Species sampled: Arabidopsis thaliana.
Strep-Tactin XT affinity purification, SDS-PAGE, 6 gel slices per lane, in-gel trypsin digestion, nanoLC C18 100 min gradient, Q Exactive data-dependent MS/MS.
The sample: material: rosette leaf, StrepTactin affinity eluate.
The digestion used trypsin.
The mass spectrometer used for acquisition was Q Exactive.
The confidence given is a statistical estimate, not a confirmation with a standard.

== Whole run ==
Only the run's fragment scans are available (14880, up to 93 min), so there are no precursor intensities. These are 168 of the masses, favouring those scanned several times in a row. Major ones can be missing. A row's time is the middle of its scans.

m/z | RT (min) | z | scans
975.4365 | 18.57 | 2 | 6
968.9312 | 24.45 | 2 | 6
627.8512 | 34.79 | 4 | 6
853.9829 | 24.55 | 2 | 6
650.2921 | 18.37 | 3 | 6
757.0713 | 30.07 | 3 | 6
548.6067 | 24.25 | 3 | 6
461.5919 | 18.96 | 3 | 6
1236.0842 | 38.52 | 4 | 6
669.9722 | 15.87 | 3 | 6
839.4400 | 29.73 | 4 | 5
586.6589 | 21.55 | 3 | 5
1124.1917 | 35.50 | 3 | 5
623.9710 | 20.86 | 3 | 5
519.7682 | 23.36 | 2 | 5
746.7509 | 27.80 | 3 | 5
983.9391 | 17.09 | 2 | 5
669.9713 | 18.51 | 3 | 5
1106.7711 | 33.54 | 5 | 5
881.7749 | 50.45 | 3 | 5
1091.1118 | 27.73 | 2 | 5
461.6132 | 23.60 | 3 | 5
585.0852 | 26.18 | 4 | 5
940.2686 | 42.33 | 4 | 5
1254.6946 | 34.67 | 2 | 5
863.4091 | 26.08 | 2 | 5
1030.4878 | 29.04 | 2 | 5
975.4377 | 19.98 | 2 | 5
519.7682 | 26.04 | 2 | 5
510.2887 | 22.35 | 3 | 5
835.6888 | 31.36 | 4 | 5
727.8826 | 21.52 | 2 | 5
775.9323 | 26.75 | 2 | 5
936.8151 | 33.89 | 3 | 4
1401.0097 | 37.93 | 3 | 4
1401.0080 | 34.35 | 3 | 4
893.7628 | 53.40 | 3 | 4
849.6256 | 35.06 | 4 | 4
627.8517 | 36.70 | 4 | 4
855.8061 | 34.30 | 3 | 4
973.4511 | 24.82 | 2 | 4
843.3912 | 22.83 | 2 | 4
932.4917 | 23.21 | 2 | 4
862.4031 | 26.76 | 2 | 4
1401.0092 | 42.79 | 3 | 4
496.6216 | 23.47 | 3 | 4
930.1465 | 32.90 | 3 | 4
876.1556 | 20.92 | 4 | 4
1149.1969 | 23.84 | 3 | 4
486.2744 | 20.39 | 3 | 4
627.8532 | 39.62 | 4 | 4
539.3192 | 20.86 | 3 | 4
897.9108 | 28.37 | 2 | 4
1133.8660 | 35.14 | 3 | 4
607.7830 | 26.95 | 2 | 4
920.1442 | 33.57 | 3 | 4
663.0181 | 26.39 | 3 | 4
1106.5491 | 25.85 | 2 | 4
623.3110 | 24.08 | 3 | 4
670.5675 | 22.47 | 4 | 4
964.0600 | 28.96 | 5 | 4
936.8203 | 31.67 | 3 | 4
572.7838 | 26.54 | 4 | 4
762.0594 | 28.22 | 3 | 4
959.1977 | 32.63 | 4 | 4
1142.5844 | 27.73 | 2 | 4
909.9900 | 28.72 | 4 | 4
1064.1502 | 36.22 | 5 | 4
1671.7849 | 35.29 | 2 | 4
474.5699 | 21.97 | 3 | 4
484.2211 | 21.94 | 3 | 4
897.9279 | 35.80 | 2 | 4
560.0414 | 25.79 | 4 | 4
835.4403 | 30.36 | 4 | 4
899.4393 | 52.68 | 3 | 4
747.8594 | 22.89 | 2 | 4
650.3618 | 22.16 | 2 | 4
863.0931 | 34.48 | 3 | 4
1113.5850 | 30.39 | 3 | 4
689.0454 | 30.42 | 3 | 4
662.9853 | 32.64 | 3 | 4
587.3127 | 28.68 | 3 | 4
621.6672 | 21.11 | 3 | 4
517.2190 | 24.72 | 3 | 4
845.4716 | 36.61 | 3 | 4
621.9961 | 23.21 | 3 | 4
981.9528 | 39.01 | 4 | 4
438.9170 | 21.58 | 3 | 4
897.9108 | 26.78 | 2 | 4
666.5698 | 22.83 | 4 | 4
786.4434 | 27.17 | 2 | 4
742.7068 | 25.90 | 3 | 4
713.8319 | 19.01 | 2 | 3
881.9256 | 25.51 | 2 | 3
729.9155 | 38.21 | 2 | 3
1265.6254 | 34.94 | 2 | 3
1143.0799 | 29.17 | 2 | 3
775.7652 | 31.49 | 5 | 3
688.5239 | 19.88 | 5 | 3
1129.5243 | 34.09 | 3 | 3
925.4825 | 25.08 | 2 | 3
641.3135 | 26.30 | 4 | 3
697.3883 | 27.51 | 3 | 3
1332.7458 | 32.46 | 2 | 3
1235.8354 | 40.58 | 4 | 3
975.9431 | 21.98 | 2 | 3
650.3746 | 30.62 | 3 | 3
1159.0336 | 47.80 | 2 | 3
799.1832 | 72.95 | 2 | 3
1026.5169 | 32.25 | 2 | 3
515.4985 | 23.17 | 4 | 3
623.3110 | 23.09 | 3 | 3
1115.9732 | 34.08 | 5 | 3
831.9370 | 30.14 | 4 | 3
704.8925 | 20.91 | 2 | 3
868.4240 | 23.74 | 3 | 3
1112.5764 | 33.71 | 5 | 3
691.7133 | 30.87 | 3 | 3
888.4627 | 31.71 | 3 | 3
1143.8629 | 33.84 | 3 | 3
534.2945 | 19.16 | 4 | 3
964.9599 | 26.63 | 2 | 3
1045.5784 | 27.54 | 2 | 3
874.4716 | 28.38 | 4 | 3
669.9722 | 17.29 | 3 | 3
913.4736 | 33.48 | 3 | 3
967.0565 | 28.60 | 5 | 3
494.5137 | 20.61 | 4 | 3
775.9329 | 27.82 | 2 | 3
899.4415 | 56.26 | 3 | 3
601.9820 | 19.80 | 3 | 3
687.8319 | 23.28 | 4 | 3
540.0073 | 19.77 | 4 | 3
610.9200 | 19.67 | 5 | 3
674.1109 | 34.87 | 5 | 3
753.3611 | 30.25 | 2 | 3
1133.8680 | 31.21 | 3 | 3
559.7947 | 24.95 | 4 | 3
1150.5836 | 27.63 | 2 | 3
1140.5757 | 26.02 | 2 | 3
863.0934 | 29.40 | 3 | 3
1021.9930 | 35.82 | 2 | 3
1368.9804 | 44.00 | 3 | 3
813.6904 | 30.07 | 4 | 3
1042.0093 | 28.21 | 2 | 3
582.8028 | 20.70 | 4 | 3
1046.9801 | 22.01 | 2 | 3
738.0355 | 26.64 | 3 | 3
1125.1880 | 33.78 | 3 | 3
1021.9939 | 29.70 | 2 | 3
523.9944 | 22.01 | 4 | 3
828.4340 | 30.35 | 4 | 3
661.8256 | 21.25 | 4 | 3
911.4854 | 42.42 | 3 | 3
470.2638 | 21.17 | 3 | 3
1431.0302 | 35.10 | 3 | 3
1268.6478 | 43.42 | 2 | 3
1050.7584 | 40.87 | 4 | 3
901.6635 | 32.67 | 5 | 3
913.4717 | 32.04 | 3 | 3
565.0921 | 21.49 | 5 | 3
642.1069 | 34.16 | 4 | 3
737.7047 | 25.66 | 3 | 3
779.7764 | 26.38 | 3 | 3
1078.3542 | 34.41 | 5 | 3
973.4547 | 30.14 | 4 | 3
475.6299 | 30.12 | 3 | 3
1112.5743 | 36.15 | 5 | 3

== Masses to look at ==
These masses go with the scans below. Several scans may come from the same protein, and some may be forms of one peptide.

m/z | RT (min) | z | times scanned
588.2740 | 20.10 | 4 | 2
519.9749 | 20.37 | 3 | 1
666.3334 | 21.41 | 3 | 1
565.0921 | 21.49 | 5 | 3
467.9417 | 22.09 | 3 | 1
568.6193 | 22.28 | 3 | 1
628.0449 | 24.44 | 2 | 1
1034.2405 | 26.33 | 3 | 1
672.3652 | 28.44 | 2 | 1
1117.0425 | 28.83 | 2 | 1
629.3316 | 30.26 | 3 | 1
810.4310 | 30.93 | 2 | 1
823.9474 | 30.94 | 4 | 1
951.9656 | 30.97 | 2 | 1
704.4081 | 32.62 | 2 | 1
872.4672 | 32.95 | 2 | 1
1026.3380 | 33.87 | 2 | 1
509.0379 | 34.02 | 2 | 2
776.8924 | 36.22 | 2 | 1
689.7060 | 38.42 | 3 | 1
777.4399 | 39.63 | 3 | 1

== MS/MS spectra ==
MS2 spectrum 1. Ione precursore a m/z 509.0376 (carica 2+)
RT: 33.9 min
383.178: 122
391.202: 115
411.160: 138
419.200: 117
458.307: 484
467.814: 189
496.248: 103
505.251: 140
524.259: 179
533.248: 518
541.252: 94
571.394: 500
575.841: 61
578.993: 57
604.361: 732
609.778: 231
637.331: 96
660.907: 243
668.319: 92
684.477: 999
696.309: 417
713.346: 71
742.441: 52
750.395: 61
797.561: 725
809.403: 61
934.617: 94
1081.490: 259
Potential peptides: no reliable match

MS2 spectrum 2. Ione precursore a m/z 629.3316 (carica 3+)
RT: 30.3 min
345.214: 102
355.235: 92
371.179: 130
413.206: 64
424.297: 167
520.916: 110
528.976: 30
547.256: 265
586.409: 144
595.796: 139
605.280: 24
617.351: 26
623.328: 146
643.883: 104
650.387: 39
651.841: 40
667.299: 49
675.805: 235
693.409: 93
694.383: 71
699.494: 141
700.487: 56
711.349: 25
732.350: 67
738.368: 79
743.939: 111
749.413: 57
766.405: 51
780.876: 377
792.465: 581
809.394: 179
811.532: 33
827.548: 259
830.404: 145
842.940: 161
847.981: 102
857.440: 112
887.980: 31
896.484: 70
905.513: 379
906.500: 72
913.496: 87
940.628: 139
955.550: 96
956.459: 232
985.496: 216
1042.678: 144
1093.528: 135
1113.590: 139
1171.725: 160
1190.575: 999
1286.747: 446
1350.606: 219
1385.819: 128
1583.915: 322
Potential peptides: {"LIVPIC(cam)PHFADYVWR": "confident, 99%"}
From: Leucine--tRNA ligase, cytoplasmic (At1g09620, F4I116)
Assigned peaks:
623.328,y4+
738.368,y5+
809.394,y6+
956.459,y7+
1093.528,y8+
547.256,y8++
1190.575,y9+
595.796,y9++
1350.606,y10+
675.805,y10++
732.350,y11++
780.876,y12++
520.916,y12+++
830.404,y13++
667.299,y10-NH3++

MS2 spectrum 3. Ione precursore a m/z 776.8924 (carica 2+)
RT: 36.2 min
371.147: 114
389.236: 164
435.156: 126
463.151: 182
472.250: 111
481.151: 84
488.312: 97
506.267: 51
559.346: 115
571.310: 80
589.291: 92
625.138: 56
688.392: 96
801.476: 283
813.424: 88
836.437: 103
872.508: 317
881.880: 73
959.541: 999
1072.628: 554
Potential peptides: {"DDSYLSALEAVLEK": "confident, 99%"}
From: Bifunctional aspartokinase/homoserine dehydrogenase 2, chloroplastic (AKHSDH2, O81852)
Assigned peaks:
389.236,y3+
488.312,y4+
559.346,y5+
688.392,y6+
801.476,y7+
872.508,y8+
959.541,y9+
1072.628,y10+
481.151,b4+
463.151,b4-H2O+

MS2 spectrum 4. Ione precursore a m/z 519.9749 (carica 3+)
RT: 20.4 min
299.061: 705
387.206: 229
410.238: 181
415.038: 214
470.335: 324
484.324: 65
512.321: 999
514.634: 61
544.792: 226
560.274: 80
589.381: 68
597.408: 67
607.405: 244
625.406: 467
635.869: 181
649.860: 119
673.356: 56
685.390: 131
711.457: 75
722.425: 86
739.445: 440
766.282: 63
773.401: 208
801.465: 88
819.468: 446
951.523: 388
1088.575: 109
Potential peptides: {"RILEINPDHPIIK": "confident, 99%"}
From: Heat shock protein 90-5, chloroplastic (HSP90-5, Q9SIF2)
Assigned peaks:
470.335,y4+
607.405,y5+
722.425,y6+
819.468,y7+
410.238,y7++
512.321,b4+
625.406,b5+
739.445,b6+
951.523,b8+
1088.575,b9+
544.792,b9++
649.860,b11++
801.465,y7-H2O+
635.869,y11-H2O++
484.324,a4+
597.408,a5+

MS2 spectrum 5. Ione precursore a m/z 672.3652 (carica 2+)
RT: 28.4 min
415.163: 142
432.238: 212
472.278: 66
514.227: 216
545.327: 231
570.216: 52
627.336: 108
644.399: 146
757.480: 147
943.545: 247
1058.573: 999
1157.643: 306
Potential peptides: {"WVDGELVILDGK": "confident, 99%"}
From: Protein EXECUTER 1, chloroplastic (EX1, Q93YW0)
Assigned peaks:
432.238,y4+
545.327,y5+
644.399,y6+
757.480,y7+
943.545,y9+
472.278,y9++
1058.573,y10+
1157.643,y11+

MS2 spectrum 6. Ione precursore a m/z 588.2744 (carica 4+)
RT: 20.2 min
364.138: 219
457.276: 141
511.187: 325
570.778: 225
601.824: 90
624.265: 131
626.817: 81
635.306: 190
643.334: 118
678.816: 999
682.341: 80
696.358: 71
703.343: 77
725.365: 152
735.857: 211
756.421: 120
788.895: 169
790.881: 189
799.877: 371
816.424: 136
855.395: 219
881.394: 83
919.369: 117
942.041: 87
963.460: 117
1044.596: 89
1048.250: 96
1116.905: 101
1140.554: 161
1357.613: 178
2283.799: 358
Potential peptides: {"TFDM(ox)IQEISESENKEDYKK": "fairly confident, 90%"}
From: Heat shock protein 90-5, chloroplastic (HSP90-5, Q9SIF2)
Assigned peaks:
682.341,y5+
1140.554,y9+
570.778,y9++
635.306,y10++
678.816,y11++
799.877,y13++
511.187,b4+
624.265,b5+
790.881,y13-H2O++
855.395,y14-NH3++

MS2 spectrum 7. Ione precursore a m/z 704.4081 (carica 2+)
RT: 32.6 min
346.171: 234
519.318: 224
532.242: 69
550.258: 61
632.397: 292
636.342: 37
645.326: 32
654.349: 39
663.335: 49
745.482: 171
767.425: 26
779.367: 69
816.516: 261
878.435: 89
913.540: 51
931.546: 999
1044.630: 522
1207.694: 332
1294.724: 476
Potential peptides: {"ISYIDAILGTTLK": "confident, 99%"}
From: Chaperone protein dnaJ A6, chloroplastic (DJA6, Q9SJZ7)
Assigned peaks:
519.318,y5+
632.397,y6+
745.482,y7+
816.516,y8+
931.546,y9+
1044.630,y10+
1207.694,y11+
1294.724,y12+
663.335,b6+
913.540,y9-H2O+
645.326,b6-H2O+

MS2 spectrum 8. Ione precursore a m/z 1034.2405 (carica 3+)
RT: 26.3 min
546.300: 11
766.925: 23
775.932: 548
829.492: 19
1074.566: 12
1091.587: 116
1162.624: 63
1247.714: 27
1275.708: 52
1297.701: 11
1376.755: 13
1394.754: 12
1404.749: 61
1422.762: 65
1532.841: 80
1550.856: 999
Potential peptides: unidentified

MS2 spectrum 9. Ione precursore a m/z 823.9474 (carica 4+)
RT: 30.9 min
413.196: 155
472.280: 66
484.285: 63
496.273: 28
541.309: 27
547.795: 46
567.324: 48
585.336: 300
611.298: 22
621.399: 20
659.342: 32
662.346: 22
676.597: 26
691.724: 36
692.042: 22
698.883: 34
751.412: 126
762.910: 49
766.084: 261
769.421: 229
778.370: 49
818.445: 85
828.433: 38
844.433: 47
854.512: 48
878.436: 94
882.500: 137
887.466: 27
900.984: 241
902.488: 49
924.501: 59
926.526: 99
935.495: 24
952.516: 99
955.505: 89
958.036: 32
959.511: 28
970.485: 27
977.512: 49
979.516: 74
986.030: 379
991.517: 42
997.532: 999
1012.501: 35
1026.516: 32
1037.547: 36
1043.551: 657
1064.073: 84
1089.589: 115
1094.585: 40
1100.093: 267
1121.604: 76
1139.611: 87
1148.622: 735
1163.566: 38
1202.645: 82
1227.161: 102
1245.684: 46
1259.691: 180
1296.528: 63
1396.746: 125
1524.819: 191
Potential peptides: {"RIDVTPSLDPLDGLYIGAHGLYTSEVIHLK": "confident, 99%"}
From: Protein EXECUTER 1, chloroplastic (EX1, Q93YW0)
Assigned peaks:
926.526,y8+
1089.589,y9+
1259.691,y11+
1396.746,y12+
698.883,y12++
1524.819,y14+
762.910,y14++
900.984,y16++
986.030,y18++
1043.551,y19++
1100.093,y20++
1148.622,y21++
766.084,y21+++
484.285,b4+
585.336,b5+
769.421,b7+
882.500,b8+
997.532,b9+
1094.585,b10+
547.795,b10++
828.433,b15++
977.512,y18-NH3++
1139.611,y21-H2O++
567.324,b5-H2O+
751.412,b7-H2O+
979.516,b9-H2O+
1037.547,b20-NH3++
854.512,a8+
496.273,PLDGL internal
659.342,PLDGLY internal

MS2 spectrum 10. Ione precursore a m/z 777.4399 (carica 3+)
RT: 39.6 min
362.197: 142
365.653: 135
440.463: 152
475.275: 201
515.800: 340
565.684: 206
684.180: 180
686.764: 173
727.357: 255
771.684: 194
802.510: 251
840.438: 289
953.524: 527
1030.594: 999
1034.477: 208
Potential peptides: {"SPLSVNEIIYALPMLTILTNK": "fairly confident, 90%"}
From: Leucine--tRNA ligase, cytoplasmic (At1g09620, F4I116)
Assigned peaks:
362.197,y3+
475.275,y4+
802.510,y7+
1030.594,y9+
515.800,y9++
727.357,b7+
840.438,b8+
953.524,b9+

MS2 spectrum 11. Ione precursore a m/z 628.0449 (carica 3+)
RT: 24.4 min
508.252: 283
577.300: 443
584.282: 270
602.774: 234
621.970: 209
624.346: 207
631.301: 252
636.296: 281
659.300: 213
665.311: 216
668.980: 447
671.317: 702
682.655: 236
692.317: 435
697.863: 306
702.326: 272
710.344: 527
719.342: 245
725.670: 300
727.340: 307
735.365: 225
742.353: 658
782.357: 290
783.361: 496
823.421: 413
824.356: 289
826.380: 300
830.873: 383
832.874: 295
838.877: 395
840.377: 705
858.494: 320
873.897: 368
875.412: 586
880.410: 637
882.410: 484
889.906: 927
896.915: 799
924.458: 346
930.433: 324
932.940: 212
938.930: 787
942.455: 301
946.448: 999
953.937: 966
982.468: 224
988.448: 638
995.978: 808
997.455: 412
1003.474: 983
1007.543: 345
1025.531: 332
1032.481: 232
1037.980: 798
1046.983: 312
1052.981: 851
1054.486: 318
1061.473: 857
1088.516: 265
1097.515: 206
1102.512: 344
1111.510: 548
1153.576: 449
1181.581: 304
Potential peptides: not identified

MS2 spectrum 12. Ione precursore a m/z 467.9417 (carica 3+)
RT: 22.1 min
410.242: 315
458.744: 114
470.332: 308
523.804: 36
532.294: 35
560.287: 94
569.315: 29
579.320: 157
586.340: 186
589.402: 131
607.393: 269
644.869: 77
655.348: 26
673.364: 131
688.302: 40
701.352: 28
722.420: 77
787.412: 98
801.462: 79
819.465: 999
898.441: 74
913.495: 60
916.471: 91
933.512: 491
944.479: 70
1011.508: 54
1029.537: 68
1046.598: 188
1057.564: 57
Relative to scan 4, this peptide measures about 156.10 Da lighter. Recurring here: scan 4's y4+, y5+, y6+, y7+ and y7++.
Potential peptides: {"ILEINPDHPIIK": "confident, 99%"}
From: Heat shock protein 90-5, chloroplastic (HSP90-5, Q9SIF2)
Assigned peaks:
470.332,y4+
607.393,y5+
722.420,y6+
819.465,y7+
410.242,y7++
933.512,y8+
1046.598,y9+
523.804,y9++
644.869,y11++
1029.537,b9+
801.462,y7-H2O+
458.744,y8-NH3++
579.320,y10-H2O++
560.287,PDHPI internal
673.364,PDHPII internal

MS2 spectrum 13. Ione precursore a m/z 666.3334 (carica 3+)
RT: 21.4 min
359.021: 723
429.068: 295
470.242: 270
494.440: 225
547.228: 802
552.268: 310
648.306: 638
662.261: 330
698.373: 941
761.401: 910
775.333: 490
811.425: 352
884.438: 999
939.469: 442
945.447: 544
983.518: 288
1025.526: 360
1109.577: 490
Potential peptides: {"IGRPTDNGQIGIIDPDC(cam)R": "fairly confident, 90%"}
From: DNA damage-binding protein 1a (DDB1A, Q9M0V3) (or a close relative)
Assigned peaks:
547.228,y4+
662.261,y5+
775.333,y6+
945.447,y8+
811.425,b8+
939.469,b9+
470.242,b9++
1109.577,b11+

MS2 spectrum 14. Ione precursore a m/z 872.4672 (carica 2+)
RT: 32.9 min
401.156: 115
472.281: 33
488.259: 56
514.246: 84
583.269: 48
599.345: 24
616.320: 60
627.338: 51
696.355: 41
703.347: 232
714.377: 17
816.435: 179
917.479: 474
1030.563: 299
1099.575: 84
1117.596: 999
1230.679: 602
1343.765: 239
Potential peptides: {"DVGELLSLTLSQAQNR": "confident, 99%"}
From: Protein EXECUTER 1, chloroplastic (EX1, Q93YW0)
Assigned peaks:
488.259,y4+
616.320,y5+
703.347,y6+
816.435,y7+
917.479,y8+
1030.563,y9+
1117.596,y10+
1230.679,y11+
1343.765,y12+
514.246,b5+
627.338,b6+
1099.575,y10-H2O+
696.355,b7-H2O+

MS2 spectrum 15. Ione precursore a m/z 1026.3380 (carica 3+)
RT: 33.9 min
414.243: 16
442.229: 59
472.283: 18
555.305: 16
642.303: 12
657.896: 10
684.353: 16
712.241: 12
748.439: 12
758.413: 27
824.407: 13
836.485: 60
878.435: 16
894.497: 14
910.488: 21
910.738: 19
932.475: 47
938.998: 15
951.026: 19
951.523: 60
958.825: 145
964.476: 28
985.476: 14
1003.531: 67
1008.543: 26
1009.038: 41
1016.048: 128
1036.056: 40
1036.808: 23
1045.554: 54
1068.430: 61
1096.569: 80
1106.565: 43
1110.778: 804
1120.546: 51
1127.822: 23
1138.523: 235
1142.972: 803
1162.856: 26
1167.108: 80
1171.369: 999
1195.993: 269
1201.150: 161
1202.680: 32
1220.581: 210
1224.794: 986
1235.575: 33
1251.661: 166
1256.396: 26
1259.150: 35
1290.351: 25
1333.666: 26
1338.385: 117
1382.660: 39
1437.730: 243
Potential peptides: unknown

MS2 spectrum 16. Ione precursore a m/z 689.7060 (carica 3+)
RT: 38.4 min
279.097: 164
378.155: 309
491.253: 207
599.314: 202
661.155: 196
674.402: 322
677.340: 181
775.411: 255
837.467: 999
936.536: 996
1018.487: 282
Potential peptides: {"VAAFADTVNELVYDVLISK": "fairly confident, 90%"}
From: Conserved oligomeric Golgi complex subunit 7 (COG7, Q9FGN0)
Assigned peaks:
674.402,y6+
837.467,y7+
936.536,y8+
775.411,b8+
1018.487,b10+
279.097,YD internal

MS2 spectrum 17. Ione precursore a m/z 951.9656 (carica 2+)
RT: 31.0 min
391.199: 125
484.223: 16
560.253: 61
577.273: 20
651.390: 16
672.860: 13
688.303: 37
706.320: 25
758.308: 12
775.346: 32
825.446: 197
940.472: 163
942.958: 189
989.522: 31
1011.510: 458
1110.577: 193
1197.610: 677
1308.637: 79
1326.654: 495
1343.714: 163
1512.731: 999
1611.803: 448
Potential peptides: {"QYVWESVADSSSYLIR": "confident, 99%"}
From: Heat shock protein 90-5, chloroplastic (HSP90-5, Q9SIF2)
Assigned peaks:
825.446,y7+
940.472,y8+
1011.510,y9+
1110.577,y10+
1197.610,y11+
1326.654,y12+
1512.731,y13+
1611.803,y14+
391.199,b3+
577.273,b4+
706.320,b5+
1308.637,y12-H2O+
560.253,b4-NH3+
688.303,b5-H2O+
775.346,b6-H2O+
942.958,precursor-H2O++

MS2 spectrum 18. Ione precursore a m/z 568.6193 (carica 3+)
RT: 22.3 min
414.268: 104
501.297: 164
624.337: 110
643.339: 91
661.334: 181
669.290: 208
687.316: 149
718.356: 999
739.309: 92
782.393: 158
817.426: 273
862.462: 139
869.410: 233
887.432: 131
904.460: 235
Potential peptides: {"EKNWELSVGC(cam)SIPGK": "confident, 99%"}
From: Alpha-amylase 3, chloroplastic (AMY3, Q94A41)
Assigned peaks:
414.268,y4+
501.297,y5+
661.334,y6+
718.356,y7+
817.426,y8+
904.460,y9+
687.316,b5+
887.432,b7+
669.290,b5-H2O+
782.393,b6-H2O+
869.410,b7-H2O+

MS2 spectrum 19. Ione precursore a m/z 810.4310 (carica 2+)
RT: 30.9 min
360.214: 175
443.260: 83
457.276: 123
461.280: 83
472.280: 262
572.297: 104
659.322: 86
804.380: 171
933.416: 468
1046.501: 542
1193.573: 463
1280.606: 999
Potential peptides: {"LLISFLEDDDVNVK": "fairly confident, 90%"}
From: phosphoglucomutase (alpha-D-glucose-1,6-bisphosphate-dependent) (AT9943_LOCUS2029, A0A7G2DSK9)
Assigned peaks:
804.380,y7+
933.416,y8+
1046.501,y9+
1193.573,y10+
1280.606,y11+
461.280,LISF internal

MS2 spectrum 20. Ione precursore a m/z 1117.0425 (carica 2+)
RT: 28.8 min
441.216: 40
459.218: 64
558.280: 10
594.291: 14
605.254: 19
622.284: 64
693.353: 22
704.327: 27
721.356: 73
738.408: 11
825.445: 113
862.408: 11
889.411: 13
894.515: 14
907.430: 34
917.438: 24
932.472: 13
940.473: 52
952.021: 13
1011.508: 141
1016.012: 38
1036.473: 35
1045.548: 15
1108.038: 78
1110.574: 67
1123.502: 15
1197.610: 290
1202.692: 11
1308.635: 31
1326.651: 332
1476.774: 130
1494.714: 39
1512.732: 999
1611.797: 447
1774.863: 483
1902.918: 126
Relative to scan 17, this peptide measures about 330.15 Da heavier. Recurring here: that scan's y7+, y8+, y9+, y10+, y11+, y12+, y13+ and y14+. Moved by the same mass: that scan's b3+ to 721.356 (b6+ here), b4+ to 907.430 (b7+ here), b5+ to 1036.473 (b8+ here).
Potential peptides: {"SDKQYVWESVADSSSYLIR": "confident, 99%"}
From: Heat shock protein 90-5, chloroplastic (HSP90-5, Q9SIF2)
Assigned peaks:
738.408,y6+
825.445,y7+
940.473,y8+
1011.508,y9+
1110.574,y10+
1197.610,y11+
1326.651,y12+
1512.732,y13+
1611.797,y14+
1774.863,y15+
1902.918,y16+
1016.012,y17++
459.218,b4+
622.284,b5+
721.356,b6+
907.430,b7+
1036.473,b8+
1123.502,b9+
1308.635,y12-H2O+
1494.714,y13-H2O+
605.254,b5-NH3+
704.327,b6-NH3+
889.411,b7-H2O+
594.291,a5+
693.353,a6+
1108.038,precursor-H2O++

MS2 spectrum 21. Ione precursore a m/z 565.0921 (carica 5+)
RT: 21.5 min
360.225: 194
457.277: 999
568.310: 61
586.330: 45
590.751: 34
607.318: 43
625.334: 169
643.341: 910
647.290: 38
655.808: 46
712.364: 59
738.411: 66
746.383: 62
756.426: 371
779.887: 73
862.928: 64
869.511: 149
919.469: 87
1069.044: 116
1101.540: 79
Potential peptides: no confident match

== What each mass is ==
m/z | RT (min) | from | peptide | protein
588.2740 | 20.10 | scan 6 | TFDM(ox)IQEISESENKEDYKK | HSP90-5
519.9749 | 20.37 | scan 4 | RILEINPDHPIIK | HSP90-5
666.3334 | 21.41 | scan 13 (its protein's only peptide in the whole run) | IGRPTDNGQIGIIDPDC(cam)R | DDB1A (or a close relative) (rests on one peptide)
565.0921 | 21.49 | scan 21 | unknown | -
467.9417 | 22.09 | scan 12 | ILEINPDHPIIK | HSP90-5
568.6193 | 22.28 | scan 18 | EKNWELSVGC(cam)SIPGK | AMY3
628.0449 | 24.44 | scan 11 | unknown | -
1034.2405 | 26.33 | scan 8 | unknown | -
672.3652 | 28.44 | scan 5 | WVDGELVILDGK | EX1
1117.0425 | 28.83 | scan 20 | SDKQYVWESVADSSSYLIR | HSP90-5
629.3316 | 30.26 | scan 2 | LIVPIC(cam)PHFADYVWR | At1g09620
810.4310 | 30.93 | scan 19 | LLISFLEDDDVNVK | phosphoglucomutase (alpha-D-glucose-1,6-bisphosphate-dependent) (A0A7G2DSK9)
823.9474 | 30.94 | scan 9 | RIDVTPSLDPLDGLYIGAHGLYTSEVIHLK | EX1
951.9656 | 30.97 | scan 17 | QYVWESVADSSSYLIR | HSP90-5
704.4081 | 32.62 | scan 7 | ISYIDAILGTTLK | DJA6
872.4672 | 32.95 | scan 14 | DVGELLSLTLSQAQNR | EX1
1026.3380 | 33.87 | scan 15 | unknown | -
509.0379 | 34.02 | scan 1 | unknown | -
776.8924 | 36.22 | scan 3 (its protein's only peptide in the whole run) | DDSYLSALEAVLEK | AKHSDH2 (rests on one peptide)
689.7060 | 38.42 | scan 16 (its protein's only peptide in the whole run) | VAAFADTVNELVYDVLISK | COG7 (rests on one peptide)
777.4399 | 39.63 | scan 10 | SPLSVNEIIYALPMLTILTNK | At1g09620

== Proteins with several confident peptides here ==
- Scans 2 and 10: 2 peptides of Leucine--tRNA ligase, cytoplasmic (At1g09620, F4I116). These scans cover residues 368-388 and 858-872 of its 1091 residues.
- Scans 4, 6, 12, 17 and 20: 5 peptides of Heat shock protein 90-5, chloroplastic (HSP90-5, Q9SIF2). These scans cover residues 220-238, 461-479 and 673-685 of its 780 residues.
- Scans 5, 9 and 14: 3 peptides of Protein EXECUTER 1, chloroplastic (EX1, Q93YW0). These scans cover residues 504-519, 530-559 and 643-654 of its 684 residues.